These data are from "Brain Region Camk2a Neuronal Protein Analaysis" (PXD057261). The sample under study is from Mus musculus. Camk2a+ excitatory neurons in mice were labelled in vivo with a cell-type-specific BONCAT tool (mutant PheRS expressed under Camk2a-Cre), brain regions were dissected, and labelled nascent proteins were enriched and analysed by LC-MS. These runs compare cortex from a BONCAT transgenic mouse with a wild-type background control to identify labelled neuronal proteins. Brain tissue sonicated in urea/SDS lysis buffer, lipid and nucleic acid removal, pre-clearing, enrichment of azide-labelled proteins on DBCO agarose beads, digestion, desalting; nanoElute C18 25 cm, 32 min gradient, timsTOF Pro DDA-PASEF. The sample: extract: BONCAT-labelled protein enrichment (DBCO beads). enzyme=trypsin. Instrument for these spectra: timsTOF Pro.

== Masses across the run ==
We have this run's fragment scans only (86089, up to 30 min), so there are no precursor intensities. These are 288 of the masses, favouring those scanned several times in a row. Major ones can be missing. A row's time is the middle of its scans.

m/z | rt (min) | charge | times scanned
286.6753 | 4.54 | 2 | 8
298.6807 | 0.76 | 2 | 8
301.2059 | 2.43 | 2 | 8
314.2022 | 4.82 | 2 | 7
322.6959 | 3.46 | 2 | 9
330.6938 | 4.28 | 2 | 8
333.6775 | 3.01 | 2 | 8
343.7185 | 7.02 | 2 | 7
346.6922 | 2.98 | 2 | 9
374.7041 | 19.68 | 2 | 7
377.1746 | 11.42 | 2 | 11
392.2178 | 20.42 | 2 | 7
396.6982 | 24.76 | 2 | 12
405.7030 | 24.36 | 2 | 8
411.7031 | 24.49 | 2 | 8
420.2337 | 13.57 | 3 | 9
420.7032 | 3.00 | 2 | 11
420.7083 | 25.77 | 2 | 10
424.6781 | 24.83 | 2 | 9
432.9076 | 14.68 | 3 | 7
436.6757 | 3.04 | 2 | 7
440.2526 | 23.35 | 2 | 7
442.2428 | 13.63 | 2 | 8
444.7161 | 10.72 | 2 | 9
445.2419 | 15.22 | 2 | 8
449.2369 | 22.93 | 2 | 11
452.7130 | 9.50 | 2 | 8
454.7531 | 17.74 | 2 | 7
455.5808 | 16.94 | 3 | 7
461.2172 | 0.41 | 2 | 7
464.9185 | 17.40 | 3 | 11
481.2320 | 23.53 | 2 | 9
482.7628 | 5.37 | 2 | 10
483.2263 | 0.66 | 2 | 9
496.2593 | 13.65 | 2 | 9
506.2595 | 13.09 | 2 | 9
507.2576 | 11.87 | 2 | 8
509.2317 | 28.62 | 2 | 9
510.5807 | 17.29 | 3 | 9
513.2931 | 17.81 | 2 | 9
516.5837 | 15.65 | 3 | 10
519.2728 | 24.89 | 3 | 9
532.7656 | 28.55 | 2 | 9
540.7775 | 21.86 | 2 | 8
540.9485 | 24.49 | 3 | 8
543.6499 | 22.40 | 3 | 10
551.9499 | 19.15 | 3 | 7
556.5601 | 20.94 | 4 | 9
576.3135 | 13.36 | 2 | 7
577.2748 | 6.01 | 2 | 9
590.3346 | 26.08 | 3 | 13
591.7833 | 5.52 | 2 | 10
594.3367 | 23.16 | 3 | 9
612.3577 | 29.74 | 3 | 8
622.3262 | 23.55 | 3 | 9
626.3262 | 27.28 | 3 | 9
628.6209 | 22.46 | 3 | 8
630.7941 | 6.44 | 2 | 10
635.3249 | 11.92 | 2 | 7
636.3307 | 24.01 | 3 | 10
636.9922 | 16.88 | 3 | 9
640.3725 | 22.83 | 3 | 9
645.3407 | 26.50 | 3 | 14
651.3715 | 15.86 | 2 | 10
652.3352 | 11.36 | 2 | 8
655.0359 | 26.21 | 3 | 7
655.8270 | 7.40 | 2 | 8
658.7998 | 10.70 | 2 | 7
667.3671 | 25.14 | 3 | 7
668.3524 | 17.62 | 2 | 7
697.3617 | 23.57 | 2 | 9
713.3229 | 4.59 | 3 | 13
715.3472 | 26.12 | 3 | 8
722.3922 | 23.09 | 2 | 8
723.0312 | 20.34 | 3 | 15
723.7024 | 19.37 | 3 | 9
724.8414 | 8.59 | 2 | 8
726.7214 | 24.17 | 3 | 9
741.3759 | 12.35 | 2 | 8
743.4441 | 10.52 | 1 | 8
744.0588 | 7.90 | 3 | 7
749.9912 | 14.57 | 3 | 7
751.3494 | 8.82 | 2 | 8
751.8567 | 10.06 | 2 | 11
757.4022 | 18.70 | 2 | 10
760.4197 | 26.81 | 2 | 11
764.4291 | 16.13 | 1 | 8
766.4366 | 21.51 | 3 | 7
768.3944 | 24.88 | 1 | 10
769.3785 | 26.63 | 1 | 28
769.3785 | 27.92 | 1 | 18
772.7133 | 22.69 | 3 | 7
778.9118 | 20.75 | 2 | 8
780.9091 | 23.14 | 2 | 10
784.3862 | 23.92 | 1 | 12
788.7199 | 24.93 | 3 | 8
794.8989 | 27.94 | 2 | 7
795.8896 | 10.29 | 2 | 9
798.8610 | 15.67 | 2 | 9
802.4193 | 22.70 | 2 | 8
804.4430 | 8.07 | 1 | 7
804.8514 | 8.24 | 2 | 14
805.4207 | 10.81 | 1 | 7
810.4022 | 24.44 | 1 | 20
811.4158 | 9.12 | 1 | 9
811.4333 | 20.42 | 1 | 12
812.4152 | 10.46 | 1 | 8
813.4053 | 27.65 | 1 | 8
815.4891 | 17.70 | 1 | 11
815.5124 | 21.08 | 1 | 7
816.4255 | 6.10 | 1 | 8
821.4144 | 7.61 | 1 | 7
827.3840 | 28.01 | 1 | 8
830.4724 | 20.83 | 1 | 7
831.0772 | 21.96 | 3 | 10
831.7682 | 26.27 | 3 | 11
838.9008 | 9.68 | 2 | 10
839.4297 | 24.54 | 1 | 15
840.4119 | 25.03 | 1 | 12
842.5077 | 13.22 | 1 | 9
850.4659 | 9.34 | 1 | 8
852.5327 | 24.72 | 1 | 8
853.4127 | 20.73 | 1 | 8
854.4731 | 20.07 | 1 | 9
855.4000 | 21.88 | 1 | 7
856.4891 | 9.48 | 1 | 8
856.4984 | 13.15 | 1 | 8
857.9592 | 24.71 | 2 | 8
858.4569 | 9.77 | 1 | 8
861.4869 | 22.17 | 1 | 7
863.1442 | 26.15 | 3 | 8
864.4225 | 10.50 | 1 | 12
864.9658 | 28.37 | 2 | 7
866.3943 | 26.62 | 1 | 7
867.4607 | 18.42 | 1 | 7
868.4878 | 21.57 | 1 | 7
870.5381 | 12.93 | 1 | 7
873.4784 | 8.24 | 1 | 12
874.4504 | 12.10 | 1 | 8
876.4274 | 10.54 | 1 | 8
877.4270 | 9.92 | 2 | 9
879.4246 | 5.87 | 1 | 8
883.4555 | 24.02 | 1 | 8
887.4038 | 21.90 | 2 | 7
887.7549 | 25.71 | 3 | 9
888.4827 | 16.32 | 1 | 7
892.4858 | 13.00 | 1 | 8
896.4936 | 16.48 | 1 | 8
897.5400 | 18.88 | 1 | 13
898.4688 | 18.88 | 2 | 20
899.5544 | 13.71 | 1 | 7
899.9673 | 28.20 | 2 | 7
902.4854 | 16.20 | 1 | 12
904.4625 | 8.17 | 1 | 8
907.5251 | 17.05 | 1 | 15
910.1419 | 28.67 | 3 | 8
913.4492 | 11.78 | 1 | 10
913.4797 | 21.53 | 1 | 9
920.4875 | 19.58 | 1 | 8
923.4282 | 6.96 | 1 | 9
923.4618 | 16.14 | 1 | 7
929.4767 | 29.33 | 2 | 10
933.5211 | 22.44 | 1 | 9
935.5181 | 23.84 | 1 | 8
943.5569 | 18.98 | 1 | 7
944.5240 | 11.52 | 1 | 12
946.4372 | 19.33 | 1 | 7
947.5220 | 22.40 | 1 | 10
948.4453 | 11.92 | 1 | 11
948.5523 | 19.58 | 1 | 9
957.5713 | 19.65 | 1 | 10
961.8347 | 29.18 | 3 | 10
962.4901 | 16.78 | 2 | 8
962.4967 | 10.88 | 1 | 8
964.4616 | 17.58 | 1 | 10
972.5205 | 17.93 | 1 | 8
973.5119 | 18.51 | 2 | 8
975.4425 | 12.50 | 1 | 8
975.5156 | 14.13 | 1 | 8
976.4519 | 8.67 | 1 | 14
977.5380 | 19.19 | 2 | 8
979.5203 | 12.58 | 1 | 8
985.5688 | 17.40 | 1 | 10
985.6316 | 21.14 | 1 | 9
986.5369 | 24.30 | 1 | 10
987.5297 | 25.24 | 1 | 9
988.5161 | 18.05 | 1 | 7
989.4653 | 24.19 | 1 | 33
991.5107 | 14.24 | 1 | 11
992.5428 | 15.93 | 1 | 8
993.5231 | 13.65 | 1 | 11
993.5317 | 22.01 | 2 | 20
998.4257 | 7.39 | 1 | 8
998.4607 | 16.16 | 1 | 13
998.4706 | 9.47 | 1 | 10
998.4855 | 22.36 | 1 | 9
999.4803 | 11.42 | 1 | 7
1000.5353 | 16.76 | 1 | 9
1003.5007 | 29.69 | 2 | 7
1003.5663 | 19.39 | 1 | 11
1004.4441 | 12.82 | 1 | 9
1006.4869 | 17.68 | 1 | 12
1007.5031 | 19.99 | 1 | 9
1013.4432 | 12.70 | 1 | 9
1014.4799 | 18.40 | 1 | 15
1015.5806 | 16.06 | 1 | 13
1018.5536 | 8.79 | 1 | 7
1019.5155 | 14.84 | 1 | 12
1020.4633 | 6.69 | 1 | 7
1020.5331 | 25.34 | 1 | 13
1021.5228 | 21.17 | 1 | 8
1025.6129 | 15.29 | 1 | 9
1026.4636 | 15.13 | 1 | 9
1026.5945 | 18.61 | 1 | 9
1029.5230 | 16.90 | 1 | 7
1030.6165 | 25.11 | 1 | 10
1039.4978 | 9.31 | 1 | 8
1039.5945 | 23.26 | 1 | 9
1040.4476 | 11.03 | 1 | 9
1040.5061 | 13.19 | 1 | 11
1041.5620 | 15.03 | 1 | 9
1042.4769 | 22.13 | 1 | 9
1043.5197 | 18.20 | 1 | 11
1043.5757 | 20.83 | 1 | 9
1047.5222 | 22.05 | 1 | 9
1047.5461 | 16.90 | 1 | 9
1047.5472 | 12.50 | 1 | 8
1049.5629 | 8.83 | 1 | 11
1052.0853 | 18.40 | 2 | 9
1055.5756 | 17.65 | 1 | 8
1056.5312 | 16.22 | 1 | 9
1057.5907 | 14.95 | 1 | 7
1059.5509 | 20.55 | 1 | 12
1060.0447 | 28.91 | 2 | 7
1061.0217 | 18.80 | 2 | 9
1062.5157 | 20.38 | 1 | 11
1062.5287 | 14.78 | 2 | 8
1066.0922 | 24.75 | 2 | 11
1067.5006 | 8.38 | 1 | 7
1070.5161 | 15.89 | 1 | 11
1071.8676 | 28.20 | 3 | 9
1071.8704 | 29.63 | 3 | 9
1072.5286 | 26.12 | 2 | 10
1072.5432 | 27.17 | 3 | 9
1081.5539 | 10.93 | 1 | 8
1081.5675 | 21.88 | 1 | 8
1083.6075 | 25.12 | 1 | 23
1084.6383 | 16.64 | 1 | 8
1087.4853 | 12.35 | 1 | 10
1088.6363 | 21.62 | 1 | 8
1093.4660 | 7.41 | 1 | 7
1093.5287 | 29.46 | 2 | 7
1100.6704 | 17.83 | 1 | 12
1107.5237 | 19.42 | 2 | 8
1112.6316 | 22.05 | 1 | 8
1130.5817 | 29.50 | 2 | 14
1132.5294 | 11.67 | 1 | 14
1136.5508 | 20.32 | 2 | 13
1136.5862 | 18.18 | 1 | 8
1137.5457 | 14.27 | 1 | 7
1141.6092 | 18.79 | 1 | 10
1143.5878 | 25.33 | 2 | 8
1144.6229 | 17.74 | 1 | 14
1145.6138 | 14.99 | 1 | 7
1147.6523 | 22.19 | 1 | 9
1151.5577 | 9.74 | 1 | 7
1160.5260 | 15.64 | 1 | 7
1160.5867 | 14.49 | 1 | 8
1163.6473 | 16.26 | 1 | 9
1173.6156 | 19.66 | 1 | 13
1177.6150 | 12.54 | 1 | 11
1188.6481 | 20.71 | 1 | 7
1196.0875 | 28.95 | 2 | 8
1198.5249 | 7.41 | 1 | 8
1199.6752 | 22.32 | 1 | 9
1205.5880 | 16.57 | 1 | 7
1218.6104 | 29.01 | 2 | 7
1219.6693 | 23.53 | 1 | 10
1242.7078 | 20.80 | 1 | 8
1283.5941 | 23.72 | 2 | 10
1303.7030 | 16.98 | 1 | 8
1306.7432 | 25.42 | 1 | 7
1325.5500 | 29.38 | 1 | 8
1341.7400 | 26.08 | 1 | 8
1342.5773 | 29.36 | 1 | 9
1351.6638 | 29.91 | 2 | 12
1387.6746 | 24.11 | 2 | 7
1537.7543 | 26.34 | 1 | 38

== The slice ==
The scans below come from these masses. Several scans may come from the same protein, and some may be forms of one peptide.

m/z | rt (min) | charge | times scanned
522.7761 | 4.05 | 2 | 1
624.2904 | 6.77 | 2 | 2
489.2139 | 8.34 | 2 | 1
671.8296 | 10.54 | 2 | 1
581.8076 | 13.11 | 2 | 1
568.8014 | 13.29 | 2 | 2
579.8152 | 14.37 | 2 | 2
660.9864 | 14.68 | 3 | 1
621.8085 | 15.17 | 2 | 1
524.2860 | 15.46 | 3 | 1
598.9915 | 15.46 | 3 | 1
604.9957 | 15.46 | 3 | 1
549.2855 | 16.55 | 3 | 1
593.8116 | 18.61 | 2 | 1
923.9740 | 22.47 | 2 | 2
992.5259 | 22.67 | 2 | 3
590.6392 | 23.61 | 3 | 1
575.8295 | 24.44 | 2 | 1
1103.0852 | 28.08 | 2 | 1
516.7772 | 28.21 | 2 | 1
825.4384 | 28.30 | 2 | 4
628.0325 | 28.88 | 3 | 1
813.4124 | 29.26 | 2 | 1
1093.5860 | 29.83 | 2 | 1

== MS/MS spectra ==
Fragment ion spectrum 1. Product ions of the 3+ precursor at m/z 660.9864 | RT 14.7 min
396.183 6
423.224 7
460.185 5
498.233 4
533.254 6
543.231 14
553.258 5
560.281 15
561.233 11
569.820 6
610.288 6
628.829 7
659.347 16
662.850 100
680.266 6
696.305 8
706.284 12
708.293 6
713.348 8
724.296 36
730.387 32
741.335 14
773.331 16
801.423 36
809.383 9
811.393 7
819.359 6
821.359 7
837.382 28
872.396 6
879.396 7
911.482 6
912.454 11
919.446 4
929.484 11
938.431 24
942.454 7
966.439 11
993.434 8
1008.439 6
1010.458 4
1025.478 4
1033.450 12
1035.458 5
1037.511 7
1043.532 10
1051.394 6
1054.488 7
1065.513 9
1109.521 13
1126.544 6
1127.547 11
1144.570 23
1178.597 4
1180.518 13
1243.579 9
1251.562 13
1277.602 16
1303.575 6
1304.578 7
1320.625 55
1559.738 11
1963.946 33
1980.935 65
Candidates, best first:
1. PTNM[Oxidation]TYITNQAAVHFEK (98%)
Fragment assignments: 423.224 (y3); 560.281 (y4); 659.347 (y5); 730.387 (y6); 801.423 (y7); 929.484 (y8); 1043.532 (y9); 1144.570 (y10); 942.454 (y16++); 460.185 (b4); 561.233 (b5); 724.296 (b6); 837.382 (b7); 938.431 (b8); 1180.518 (b10); 1251.562 (b11); 911.482 (y8-H2O); 912.454 (y8-NH3); 1127.547 (y10-NH3); 543.231 (b5-H2O); 706.284 (b6-H2O); 819.359 (b7-H2O); 1035.458 (b9-NH3); 1304.578 (b12-H2O); 696.305 (a6); 809.383 (a7); 1980.935 (precursor)

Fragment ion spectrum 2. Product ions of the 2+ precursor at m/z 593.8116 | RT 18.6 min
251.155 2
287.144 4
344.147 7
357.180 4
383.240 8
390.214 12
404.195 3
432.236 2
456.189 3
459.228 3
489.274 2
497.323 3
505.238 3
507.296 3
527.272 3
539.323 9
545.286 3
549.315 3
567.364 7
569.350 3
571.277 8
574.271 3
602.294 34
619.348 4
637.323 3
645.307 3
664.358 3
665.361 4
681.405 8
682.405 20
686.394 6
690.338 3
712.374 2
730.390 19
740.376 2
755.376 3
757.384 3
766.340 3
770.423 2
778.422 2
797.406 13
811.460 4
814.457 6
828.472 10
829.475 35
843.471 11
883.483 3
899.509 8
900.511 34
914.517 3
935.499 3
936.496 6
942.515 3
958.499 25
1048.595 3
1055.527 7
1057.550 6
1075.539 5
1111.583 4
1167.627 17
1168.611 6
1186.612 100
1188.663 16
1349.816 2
Candidates, best first:
1. [Formyl]-TVDLKPDWGK (85%)
Fragment assignments: 390.214 (y3); 505.238 (y4); 602.294 (y5); 730.390 (y6); 843.471 (y7); 958.499 (y8); 344.147 (b3); 797.406 (b7); 712.374 (y6-H2O); 1186.612 (precursor); 456.189 (PDWG internal)

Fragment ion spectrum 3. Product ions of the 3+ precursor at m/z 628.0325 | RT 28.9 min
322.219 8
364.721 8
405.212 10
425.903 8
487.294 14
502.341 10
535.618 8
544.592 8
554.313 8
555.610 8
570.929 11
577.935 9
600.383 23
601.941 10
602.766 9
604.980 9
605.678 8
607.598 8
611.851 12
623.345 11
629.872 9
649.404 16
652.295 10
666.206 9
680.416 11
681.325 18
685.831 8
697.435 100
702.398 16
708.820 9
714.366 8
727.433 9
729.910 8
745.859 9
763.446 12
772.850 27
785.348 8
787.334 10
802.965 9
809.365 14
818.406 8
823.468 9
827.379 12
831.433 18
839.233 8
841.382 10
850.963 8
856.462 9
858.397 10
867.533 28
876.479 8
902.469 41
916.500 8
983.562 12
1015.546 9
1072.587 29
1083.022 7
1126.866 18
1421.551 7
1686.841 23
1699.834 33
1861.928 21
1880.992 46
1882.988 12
Candidates, best first:
1. RVLFADEALGLPLAQLR (99%)
Fragment assignments: 487.294 (y4); 600.383 (y5); 697.435 (y6); 867.533 (y8); 702.398 (b6); 831.433 (b7); 902.469 (b8); 1015.546 (b9); 1072.587 (b10); 680.416 (y6-NH3)

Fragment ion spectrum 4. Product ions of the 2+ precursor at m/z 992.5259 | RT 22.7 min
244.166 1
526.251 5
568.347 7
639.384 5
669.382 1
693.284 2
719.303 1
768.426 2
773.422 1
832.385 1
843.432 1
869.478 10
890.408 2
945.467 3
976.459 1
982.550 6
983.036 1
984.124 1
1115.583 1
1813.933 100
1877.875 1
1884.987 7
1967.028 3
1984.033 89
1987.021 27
Candidates, best first:
1. VAPEEHPT[Formyl]LLTEAPLNPK (75%)
2. [Formyl]-VAPEEHPTLLTEAPLNPK (10%)
Fragment assignments (best match): 244.166 (y2); 568.347 (y5); 639.384 (y6); 768.426 (y7); 869.478 (y8); 982.550 (y9); 1813.933 (y16); 1884.987 (y17); 526.251 (b5); 1115.583 (b10); 1984.033 (precursor); 719.303 (PEEHPT[Formyl] internal)

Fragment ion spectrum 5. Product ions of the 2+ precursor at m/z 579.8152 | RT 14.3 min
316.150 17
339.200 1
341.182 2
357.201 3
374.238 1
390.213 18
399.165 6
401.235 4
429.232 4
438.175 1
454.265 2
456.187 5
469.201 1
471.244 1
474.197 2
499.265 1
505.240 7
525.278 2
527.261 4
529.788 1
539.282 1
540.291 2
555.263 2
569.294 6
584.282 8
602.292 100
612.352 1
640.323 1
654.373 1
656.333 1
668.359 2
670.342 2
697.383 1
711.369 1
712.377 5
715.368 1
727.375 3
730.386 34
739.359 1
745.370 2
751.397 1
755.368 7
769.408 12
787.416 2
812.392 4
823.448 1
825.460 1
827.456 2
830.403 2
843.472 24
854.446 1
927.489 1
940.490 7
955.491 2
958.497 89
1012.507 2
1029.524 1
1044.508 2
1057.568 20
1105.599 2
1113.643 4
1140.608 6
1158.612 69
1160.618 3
Compared with scan 2, this peptide measures about 27.99 Da lighter. Shared peaks include scan 2's y3, y4, y5, y6, y7 and y8. Shifted by that mass: scan 2's b3 to 316.150, b7 to 769.408.
Candidates, best first:
1. TVDLKPDWGK (99%)
Fragment assignments: 390.213 (y3); 505.240 (y4); 602.292 (y5); 730.386 (y6); 843.472 (y7); 958.497 (y8); 1057.568 (y9); 316.150 (b3); 429.232 (b4); 769.408 (b7); 955.491 (b8); 1012.507 (b9); 584.282 (y5-H2O); 712.377 (y6-H2O); 825.460 (y7-H2O); 940.490 (y8-H2O); 471.244 (y8-NH3++); 751.397 (b7-H2O); 927.489 (a8); 1158.612 (precursor); 341.182 (KPD internal); 399.165 (PDW internal); 454.265 (DLKP internal); 456.187 (PDWG internal); 527.261 (KPDW internal)

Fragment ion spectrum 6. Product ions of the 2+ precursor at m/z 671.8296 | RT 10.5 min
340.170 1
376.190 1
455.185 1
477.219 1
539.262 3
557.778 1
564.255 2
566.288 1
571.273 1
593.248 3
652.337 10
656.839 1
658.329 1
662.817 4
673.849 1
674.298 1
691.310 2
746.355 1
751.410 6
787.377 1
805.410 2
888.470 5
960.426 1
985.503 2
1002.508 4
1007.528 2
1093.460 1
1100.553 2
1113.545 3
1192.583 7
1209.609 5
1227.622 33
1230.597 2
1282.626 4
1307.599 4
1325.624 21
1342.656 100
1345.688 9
Candidates, best first:
1. DPQNHVLYSNR (99%)
Fragment assignments: 376.190 (y3); 539.262 (y4); 652.337 (y5); 751.410 (y6); 888.470 (y7); 1002.508 (y8); 1227.622 (y10); 455.185 (b4); 691.310 (b6); 985.503 (y8-NH3); 1113.545 (y9-NH3); 1209.609 (y10-H2O); 674.298 (b6-NH3); 787.377 (b7-NH3); 662.817 (precursor-H2O++); 477.219 (PQNH internal)

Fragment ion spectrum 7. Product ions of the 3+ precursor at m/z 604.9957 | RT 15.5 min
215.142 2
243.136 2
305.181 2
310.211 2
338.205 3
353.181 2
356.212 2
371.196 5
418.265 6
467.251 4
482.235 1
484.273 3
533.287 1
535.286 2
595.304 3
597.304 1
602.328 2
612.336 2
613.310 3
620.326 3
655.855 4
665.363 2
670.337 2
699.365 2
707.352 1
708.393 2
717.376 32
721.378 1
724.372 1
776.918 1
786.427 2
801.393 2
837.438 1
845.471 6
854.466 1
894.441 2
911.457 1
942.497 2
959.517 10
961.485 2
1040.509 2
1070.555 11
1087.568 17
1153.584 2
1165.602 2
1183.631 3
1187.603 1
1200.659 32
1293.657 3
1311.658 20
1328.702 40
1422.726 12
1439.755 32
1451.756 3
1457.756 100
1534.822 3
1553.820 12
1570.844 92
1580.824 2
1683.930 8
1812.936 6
Candidates, best first:
1. ELIEQLQNKPSDLGTK (99%)
Fragment assignments: 305.181 (y3); 418.265 (y4); 533.287 (y5); 620.326 (y6); 717.376 (y7); 845.471 (y8); 959.517 (y9); 1087.568 (y10); 1200.659 (y11); 1328.702 (y12); 1457.756 (y13); 1570.844 (y14); 1683.930 (y15); 243.136 (b2); 356.212 (b3); 613.310 (b5); 854.466 (b7); 699.365 (y7-H2O); 942.497 (y9-NH3); 1070.555 (y10-NH3); 535.286 (y10-H2O++); 1183.631 (y11-NH3); 655.855 (y12-H2O++); 1439.755 (y13-H2O); 1553.820 (y14-NH3); 776.918 (y14-H2O++); 338.205 (b3-H2O); 467.251 (b4-H2O); 595.304 (b5-H2O); 708.393 (b6-H2O); 837.438 (b7-NH3); 215.142 (a2); 484.273 (LIEQ internal)

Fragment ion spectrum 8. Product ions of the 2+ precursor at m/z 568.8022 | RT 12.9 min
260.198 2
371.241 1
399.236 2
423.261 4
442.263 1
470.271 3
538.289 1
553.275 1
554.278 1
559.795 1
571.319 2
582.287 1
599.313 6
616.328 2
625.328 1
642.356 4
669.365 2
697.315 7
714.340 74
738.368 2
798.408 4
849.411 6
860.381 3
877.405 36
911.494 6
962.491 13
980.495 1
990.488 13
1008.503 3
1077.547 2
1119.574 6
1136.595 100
Candidates, best first:
1. RLEAEDYLK (99%)
Fragment assignments: 260.198 (y2); 423.261 (y3); 538.289 (y4); 738.368 (y6); 980.495 (y8); 399.236 (b3); 470.271 (b4); 599.313 (b5); 714.340 (b6); 877.405 (b7); 990.488 (b8); 849.411 (y7-H2O); 962.491 (y8-H2O); 582.287 (b5-NH3); 697.315 (b6-NH3); 860.381 (b7-NH3); 371.241 (a3); 571.319 (a5); 559.795 (precursor-H2O++); 1136.595 (precursor)

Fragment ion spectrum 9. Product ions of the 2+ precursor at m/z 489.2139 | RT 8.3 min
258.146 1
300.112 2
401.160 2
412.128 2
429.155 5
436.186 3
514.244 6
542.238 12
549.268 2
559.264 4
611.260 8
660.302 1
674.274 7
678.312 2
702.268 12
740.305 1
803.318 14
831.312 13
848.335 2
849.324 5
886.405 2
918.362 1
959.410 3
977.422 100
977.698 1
Candidates, best first:
1. C[Pyro-carbamidomethyl]RELC[Carbamidomethyl]EK (75%)
Fragment assignments: 436.186 (y3); 549.268 (y4); 678.312 (y5); 300.112 (b2); 429.155 (b3); 542.238 (b4); 702.268 (b5); 831.312 (b6); 258.146 (y2-H2O); 660.302 (y5-H2O); 412.128 (b3-NH3); 401.160 (a3); 514.244 (a4); 674.274 (a5); 803.318 (a6); 977.422 (precursor); 559.264 (RELC[Carbamidomethyl] internal)

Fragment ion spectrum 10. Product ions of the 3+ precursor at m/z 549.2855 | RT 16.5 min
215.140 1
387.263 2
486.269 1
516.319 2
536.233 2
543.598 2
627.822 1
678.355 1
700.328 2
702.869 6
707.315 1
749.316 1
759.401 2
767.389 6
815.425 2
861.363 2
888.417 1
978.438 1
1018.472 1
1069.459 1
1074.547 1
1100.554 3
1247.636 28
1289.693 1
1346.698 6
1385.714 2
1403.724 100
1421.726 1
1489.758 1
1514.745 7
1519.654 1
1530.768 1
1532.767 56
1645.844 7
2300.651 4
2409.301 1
Candidates, best first:
1. IEGVFERPSDEVIR (90%)
Fragment assignments: 516.319 (y4); 815.425 (y7); 486.269 (y8++); 1100.554 (y9); 1247.636 (y10); 1346.698 (y11); 1403.724 (y12); 1532.767 (y13); 1385.714 (y12-H2O); 1514.745 (y13-H2O); 215.140 (a2); 1645.844 (precursor)

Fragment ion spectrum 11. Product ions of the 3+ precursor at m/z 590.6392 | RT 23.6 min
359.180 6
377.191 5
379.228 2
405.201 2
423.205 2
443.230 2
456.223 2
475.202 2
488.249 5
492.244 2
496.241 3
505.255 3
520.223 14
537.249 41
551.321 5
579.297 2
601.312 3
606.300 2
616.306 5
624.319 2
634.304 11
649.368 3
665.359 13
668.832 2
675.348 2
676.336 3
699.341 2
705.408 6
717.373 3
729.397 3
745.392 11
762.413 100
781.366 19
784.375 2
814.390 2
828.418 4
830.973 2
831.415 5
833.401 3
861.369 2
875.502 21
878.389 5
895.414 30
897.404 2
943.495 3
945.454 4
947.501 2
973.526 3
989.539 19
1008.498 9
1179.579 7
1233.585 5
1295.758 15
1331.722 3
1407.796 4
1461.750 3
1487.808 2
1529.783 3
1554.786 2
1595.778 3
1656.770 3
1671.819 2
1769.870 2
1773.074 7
Candidates, best first:
1. KFM[Oxidation]NPFNLPNLYQK (99%)
Fragment assignments: 551.321 (y4); 665.359 (y5); 762.413 (y6); 875.502 (y7); 989.539 (y8); 423.205 (b3); 537.249 (b4); 634.304 (b5); 781.366 (b6); 895.414 (b7); 1008.498 (b8); 745.392 (y6-NH3); 405.201 (b3-H2O); 520.223 (b4-NH3); 717.373 (b6-CH4SO); 831.415 (b7-CH4SO); 878.389 (b7-NH3); 496.241 (b8-NH3++); 488.249 (PNLY internal); 616.306 (PNLYQ internal)

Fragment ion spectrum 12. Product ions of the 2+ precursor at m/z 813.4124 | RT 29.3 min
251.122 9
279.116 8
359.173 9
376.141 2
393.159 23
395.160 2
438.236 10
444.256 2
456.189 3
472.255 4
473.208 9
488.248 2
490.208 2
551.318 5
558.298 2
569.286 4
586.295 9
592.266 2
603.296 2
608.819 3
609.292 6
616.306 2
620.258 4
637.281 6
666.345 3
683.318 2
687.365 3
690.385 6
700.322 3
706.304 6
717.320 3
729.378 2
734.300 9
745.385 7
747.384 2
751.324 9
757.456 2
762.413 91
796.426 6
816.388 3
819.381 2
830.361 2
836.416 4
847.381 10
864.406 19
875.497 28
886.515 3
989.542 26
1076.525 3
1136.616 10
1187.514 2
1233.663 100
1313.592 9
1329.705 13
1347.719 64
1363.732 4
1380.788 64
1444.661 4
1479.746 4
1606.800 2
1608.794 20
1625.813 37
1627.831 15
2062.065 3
Relative to scan 11, this peptide measures about 144.09 Da lighter. Shared peaks include that scan's y4, y6, y7 and y8. Shifted by that mass: that scan's b3 to 279.116 (b2 here), b4 to 393.159 (b3 here), b5 to 490.208 (b4 here), b6 to 637.281 (b5 here), b7 to 751.324 (b6 here).
Candidates, best first:
1. FMNPFNLPNLYQK (99%)
Fragment assignments: 438.236 (y3); 551.318 (y4); 762.413 (y6); 875.497 (y7); 989.542 (y8); 1136.616 (y9); 1233.663 (y10); 279.116 (b2); 393.159 (b3); 490.208 (b4); 637.281 (b5); 751.324 (b6); 864.406 (b7); 745.385 (y6-NH3); 608.819 (y10-NH3++); 620.258 (b5-NH3); 734.300 (b6-NH3); 847.381 (b7-NH3); 251.122 (a2); 836.416 (a7); 1625.813 (precursor); 359.173 (NPF internal); 472.255 (PFNL internal); 488.248 (PNLY internal); 616.306 (PNLYQ internal)

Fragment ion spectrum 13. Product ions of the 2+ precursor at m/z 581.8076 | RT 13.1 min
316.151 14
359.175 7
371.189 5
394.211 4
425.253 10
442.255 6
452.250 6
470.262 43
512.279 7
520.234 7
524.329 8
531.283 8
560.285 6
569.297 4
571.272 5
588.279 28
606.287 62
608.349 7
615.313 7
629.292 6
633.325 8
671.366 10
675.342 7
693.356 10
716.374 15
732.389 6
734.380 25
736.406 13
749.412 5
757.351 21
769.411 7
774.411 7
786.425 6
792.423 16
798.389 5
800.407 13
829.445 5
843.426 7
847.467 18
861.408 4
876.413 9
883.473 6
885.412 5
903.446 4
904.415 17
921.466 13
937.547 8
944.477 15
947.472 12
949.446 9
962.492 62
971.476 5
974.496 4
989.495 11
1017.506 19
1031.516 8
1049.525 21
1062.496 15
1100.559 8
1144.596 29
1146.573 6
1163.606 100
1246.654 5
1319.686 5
Relative to scan 5, this peptide measures about 3.98 Da heavier. Shared peaks include that scan's b3 and b7. Moved by the same mass: scan 5's y5 to 606.287, y6 to 734.380, y7 to 847.467, y8 to 962.492.
Candidates, best first:
1. TVDLKPDW[Trp->Kynurenin]GK (85%)
Fragment assignments: 394.211 (y3); 606.287 (y5); 734.380 (y6); 847.467 (y7); 962.492 (y8); 531.283 (y9++); 316.151 (b3); 769.411 (b7); 588.279 (y5-H2O); 716.374 (y6-H2O); 359.175 (y6-NH3++); 829.445 (y7-H2O); 944.477 (y8-H2O)

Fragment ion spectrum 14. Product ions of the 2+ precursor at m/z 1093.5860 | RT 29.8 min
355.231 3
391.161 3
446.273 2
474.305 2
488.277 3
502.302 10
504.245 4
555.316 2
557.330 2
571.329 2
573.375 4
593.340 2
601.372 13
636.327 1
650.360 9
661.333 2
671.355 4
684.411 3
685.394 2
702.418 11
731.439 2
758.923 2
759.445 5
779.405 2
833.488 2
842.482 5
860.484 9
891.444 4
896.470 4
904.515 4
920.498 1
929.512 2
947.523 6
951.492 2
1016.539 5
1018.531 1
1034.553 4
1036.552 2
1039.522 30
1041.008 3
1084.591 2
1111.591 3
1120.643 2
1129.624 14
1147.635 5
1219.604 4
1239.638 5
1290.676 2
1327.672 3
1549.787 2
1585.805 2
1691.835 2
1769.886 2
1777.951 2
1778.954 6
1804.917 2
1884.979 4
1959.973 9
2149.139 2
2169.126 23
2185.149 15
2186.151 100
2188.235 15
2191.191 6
Candidates, best first:
1. LLQFVTGTSSIPYEGFASLR (99%)
Fragment assignments: 446.273 (y4); 593.340 (y5); 650.360 (y6); 779.405 (y7); 1039.522 (y9); 1239.638 (y11); 1959.973 (y18); 355.231 (b3); 502.302 (b4); 601.372 (b5); 702.418 (b6); 759.445 (b7); 860.484 (b8); 947.523 (b9); 1034.553 (b10); 1147.635 (b11); 684.411 (b6-H2O); 685.394 (b6-NH3); 842.482 (b8-H2O); 929.512 (b9-H2O); 1016.539 (b10-H2O); 1129.624 (b11-H2O); 474.305 (a4); 573.375 (a5); 2186.151 (precursor)

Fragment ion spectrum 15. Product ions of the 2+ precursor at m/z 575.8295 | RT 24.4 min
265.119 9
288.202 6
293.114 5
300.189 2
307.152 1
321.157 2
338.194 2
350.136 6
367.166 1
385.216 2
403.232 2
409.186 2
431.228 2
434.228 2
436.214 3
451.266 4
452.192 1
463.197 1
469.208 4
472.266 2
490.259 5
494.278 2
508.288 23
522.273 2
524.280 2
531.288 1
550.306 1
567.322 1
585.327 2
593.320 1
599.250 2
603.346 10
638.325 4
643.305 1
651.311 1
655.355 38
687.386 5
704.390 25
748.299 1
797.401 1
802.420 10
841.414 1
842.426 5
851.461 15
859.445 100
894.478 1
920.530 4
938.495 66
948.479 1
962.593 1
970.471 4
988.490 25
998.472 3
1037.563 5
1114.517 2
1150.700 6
Candidates, best first:
1. LVSFTLSDLR (99%)
Fragment assignments: 288.202 (y2); 403.232 (y3); 490.259 (y4); 603.346 (y5); 704.390 (y6); 851.461 (y7); 938.495 (y8); 1037.563 (y9); 300.189 (b3); 385.216 (y3-H2O); 585.327 (y5-H2O)
Apparently also in the isolation window: YEGFFGLYR, 2+, precursor 576.28. Ions: 293.114 (b2); 350.136 (b3); 451.266 (y3); 508.288 (y4); 655.355 (y5); 802.420 (y6); 859.445 (y7); 988.490 (y8)

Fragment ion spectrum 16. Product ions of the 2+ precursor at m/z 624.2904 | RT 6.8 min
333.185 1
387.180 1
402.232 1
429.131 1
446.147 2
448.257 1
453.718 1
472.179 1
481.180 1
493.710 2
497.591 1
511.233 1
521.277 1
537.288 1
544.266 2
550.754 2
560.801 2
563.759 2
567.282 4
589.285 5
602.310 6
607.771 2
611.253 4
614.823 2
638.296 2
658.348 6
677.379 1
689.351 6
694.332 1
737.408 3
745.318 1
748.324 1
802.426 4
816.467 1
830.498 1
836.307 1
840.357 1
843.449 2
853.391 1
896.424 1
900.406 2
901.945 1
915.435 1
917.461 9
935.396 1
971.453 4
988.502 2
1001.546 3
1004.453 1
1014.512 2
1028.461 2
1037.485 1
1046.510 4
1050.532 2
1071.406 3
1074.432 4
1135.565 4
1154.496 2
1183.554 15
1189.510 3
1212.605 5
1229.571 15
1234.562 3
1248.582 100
Candidates, best first: no peptide assigned

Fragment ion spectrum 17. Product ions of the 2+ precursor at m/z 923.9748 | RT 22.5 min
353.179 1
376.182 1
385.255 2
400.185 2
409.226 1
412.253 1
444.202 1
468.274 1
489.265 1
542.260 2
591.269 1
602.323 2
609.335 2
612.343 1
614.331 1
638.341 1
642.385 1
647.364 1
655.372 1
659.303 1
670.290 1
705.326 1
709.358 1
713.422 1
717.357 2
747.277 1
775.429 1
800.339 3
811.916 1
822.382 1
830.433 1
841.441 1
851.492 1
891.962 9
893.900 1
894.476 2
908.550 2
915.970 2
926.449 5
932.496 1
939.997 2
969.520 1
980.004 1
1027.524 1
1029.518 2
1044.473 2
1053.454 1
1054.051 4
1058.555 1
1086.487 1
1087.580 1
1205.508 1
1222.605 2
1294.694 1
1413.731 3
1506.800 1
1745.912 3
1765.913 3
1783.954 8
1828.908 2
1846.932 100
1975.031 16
Candidates, best first:
1. ANDVLLSHM[Oxidation]ITFLNDK (60%)
Fragment assignments: 376.182 (y3); 489.265 (y4); 400.185 (b4); 609.335 (b6-NH3); 1846.932 (precursor)

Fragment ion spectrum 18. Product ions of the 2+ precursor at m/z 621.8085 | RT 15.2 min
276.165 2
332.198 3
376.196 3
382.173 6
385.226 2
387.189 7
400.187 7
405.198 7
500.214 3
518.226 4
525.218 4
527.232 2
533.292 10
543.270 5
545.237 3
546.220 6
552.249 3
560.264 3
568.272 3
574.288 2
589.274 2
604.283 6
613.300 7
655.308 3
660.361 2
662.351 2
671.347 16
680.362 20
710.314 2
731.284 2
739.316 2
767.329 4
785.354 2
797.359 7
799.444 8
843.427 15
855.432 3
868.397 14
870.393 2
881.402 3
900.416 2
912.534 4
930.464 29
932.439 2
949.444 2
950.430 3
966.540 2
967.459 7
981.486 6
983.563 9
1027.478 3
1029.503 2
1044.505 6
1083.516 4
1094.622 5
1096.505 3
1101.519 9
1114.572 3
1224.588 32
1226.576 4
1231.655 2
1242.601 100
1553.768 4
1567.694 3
Candidates, best first:
1. [Formyl]-IGNSYFKEEK (90%)
Fragment assignments: 405.198 (y3); 533.292 (y4); 680.362 (y5); 843.427 (y6); 930.464 (y7); 1044.505 (y8); 1101.519 (y9); 400.187 (b4); 710.314 (b6); 967.459 (b8); 1096.505 (b9); 387.189 (y3-H2O); 662.351 (y5-H2O); 1027.478 (y8-NH3); 1083.516 (y9-H2O); 382.173 (b4-H2O); 545.237 (b5-H2O); 546.220 (b5-NH3); 949.444 (b8-H2O); 950.430 (b8-NH3); 613.300 (precursor-NH3++); 1242.601 (precursor)

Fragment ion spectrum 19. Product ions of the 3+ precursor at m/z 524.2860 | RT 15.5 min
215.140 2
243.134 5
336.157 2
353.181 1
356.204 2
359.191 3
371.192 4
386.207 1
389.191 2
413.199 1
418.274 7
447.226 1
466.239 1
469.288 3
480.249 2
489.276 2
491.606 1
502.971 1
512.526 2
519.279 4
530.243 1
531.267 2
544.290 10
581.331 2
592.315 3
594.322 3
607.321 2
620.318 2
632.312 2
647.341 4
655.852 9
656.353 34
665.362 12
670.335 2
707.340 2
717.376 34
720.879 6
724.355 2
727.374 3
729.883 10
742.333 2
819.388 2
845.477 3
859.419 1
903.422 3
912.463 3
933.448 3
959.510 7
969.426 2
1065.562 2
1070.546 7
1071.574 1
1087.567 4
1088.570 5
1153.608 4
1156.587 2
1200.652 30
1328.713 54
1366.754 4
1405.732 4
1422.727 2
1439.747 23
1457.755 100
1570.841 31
Compared with scan 7, this peptide measures about 242.13 Da lighter. Recurring here: scan 7's y6, y7, y8, y9, y10, y11, y12 and y13.
Candidates, best first:
1. IEQLQNKPSDLGTK (99%)
Fragment assignments: 620.318 (y6); 717.376 (y7); 359.191 (y7++); 845.477 (y8); 959.510 (y9); 1087.567 (y10); 544.290 (y10++); 1200.652 (y11); 1328.713 (y12); 1457.755 (y13); 243.134 (b2); 371.192 (b3); 1070.546 (y10-NH3); 592.315 (y11-NH3++); 655.852 (y12-H2O++); 656.353 (y12-NH3++); 1439.747 (y13-H2O); 720.879 (y13-NH3++); 353.181 (b3-H2O); 594.322 (b5-H2O); 215.140 (a2); 1570.841 (precursor); 413.199 (PSDL internal)

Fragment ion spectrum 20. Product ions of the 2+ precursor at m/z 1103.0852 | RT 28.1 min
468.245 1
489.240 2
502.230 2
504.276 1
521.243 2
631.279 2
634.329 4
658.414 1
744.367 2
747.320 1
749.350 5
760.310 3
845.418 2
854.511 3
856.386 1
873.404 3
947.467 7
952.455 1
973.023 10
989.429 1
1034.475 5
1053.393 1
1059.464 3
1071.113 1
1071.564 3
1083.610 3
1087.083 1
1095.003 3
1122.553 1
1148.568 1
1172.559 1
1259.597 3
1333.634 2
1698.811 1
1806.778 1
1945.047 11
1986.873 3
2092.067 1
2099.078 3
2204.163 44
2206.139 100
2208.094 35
Candidates, best first:
1. LM[Oxidation]PYLDPYITQPVIQIER (90%)
Fragment assignments: 854.511 (y7); 1083.610 (y9); 1945.047 (y16); 973.023 (y16++); 2092.067 (y17); 521.243 (b4); 634.329 (b5); 749.350 (b6); 1122.553 (b9); 1333.634 (b11-H2O)

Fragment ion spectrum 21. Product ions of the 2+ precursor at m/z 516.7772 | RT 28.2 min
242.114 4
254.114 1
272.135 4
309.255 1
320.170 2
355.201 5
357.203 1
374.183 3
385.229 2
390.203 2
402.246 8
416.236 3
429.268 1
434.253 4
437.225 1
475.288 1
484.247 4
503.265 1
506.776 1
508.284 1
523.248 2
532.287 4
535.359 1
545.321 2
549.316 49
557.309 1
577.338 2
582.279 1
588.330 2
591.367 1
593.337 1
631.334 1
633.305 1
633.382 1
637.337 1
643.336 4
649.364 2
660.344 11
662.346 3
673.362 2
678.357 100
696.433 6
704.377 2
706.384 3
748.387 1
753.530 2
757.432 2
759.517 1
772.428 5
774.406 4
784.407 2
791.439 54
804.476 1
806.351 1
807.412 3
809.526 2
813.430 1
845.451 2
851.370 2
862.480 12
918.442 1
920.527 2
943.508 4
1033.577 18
Candidates, best first:
1. [Formyl]-AAALEFLNR (85%)
Fragment assignments: 402.246 (y3); 549.316 (y4); 678.357 (y5); 791.439 (y6); 862.480 (y7); 242.114 (b3); 355.201 (b4); 484.247 (b5); 272.135 (y2-NH3); 532.287 (y4-NH3); 660.344 (y5-H2O); 774.406 (y6-NH3); 845.451 (y7-NH3); 390.203 (LEF internal)

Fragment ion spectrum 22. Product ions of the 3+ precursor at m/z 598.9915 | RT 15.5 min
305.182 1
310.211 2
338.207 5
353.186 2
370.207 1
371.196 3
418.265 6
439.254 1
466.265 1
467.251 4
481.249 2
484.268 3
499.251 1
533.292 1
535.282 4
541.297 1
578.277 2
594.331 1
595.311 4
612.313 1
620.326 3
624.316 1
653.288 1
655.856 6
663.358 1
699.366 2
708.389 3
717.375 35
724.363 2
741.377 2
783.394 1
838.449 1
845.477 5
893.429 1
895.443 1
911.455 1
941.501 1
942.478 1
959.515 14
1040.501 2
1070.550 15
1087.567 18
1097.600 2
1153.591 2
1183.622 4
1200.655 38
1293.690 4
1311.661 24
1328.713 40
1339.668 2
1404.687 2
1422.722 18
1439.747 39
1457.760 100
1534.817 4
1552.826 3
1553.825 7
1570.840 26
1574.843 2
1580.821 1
Candidates, best first: not identified

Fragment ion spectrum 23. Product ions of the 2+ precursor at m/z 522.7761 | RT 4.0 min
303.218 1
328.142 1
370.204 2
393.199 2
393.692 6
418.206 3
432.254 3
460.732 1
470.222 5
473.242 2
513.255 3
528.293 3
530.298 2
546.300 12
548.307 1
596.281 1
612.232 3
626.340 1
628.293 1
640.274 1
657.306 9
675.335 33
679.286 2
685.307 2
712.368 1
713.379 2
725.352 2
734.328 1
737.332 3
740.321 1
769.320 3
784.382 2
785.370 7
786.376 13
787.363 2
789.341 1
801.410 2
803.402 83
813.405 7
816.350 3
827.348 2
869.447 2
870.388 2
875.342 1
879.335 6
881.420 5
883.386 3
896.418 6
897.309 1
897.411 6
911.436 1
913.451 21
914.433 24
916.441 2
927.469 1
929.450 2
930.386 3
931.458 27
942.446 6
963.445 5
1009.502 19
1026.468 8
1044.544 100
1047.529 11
Candidates, best first:
1. LQQENERK (90%)
2. LQQENKER (5%)
Fragment assignments (best match): 303.218 (y2); 432.254 (y3); 546.300 (y4); 675.335 (y5); 803.402 (y6); 931.458 (y7); 370.204 (b3); 528.293 (y4-H2O); 786.376 (y6-NH3); 393.199 (y6-H2O++); 393.692 (y6-NH3++); 913.451 (y7-H2O); 914.433 (y7-NH3); 881.420 (b7-NH3); 1044.544 (precursor)

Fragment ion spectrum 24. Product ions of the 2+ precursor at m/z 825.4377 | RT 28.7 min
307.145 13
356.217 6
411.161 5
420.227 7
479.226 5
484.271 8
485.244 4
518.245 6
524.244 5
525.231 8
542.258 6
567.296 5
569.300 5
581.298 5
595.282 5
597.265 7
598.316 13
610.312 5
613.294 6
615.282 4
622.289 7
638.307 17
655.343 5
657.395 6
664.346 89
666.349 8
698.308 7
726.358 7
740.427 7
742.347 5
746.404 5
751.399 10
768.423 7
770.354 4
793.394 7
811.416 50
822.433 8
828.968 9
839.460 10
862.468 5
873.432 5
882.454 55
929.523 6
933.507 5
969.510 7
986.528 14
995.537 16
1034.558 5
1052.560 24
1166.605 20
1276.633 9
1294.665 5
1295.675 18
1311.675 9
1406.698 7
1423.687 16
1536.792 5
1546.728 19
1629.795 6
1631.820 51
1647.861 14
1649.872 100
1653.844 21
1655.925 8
Candidates, best first:
1. LLEQNGLAFPFIC[Carbamidomethyl]K (99%)
Fragment assignments: 307.145 (y2); 420.227 (y3); 567.296 (y4); 664.346 (y5); 811.416 (y6); 882.454 (y7); 995.537 (y8); 1052.560 (y9); 1166.605 (y10); 1294.665 (y11); 1423.687 (y12); 1536.792 (y13); 356.217 (b3); 484.271 (b4); 598.316 (b5); 655.343 (b6); 768.423 (b7); 839.460 (b8); 986.528 (b9); 581.298 (b5-NH3); 638.307 (b6-NH3); 751.399 (b7-NH3); 822.433 (b8-NH3); 969.510 (b9-NH3); 740.427 (a7); 1649.872 (precursor); 518.245 (PFIC[Carbamidomethyl] internal)

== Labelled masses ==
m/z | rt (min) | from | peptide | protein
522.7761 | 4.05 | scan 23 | LQQENERK | Prkar2b
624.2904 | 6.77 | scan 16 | unknown | -
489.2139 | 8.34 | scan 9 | C[Pyro-carbamidomethyl]RELC[Carbamidomethyl]EK (uncertain) | Stip1, if the peptide is right
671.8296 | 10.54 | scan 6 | DPQNHVLYSNR | Stip1
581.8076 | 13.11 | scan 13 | TVDLKPDW[Trp->Kynurenin]GK | Stip1
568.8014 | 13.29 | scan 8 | RLEAEDYLK | Pik3r4
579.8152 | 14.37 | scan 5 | TVDLKPDWGK | Stip1
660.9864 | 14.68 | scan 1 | PTNM[Oxidation]TYITNQAAVHFEK | Stip1
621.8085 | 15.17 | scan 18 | [Formyl]-IGNSYFKEEK | Stip1
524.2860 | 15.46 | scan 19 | IEQLQNKPSDLGTK | Stip1
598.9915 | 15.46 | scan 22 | unknown | -
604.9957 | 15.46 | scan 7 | ELIEQLQNKPSDLGTK | Stip1
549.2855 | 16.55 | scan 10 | IEGVFERPSDEVIR | Itpk1
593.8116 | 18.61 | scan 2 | [Formyl]-TVDLKPDWGK | Stip1
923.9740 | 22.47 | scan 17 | ANDVLLSHM[Oxidation]ITFLNDK (uncertain) | Pik3r4, if the peptide is right
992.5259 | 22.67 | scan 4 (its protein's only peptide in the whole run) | VAPEEHPT[Formyl]LLTEAPLNPK (site uncertain) | Acta1 (or a close relative) (rests on one peptide)
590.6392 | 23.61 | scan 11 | KFM[Oxidation]NPFNLPNLYQK | Stip1
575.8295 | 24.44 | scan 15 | LVSFTLSDLR | Hecw2
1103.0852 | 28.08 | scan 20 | LM[Oxidation]PYLDPYITQPVIQIER | Pik3r4
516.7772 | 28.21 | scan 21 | [Formyl]-AAALEFLNR | Stip1
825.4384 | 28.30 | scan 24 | LLEQNGLAFPFIC[Carbamidomethyl]K | Itpk1
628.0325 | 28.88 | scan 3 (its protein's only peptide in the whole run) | RVLFADEALGLPLAQLR | Ppp1r3f (rests on one peptide)
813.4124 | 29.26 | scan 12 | FMNPFNLPNLYQK | Stip1
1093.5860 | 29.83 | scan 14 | LLQFVTGTSSIPYEGFASLR | Hecw2

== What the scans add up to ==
- Scans 1, 2, 5, 6, 7, 11, 12, 13, 18, 19 and 21: 9 peptides of Stress-induced-phosphoprotein 1 (Stip1, Q60864). These scans cover residues 34-44, 64-73, 79-87, 123-136, 154-169, 256-272 and 306-315 of its 543 residues. Scan 9 may belong here too.
- Scans 8 and 20: 2 peptides of Phosphoinositide 3-kinase regulatory subunit 4 (Pik3r4, Q8VD65). These scans cover residues 301-309 and 695-712 of its 1358 residues. Scan 17 may belong here too.
- Scans 10 and 24: 2 peptides of Inositol-tetrakisphosphate 1-kinase (Itpk1, Q8BYN3). These scans cover residues 144-157 and 250-263 of its 419 residues.
- Scans 14 and 15: 2 peptides of E3 ubiquitin-protein ligase HECW2 (Hecw2, Q6I6G8). These scans cover residues 184-193 and 1502-1521 of its 1578 residues.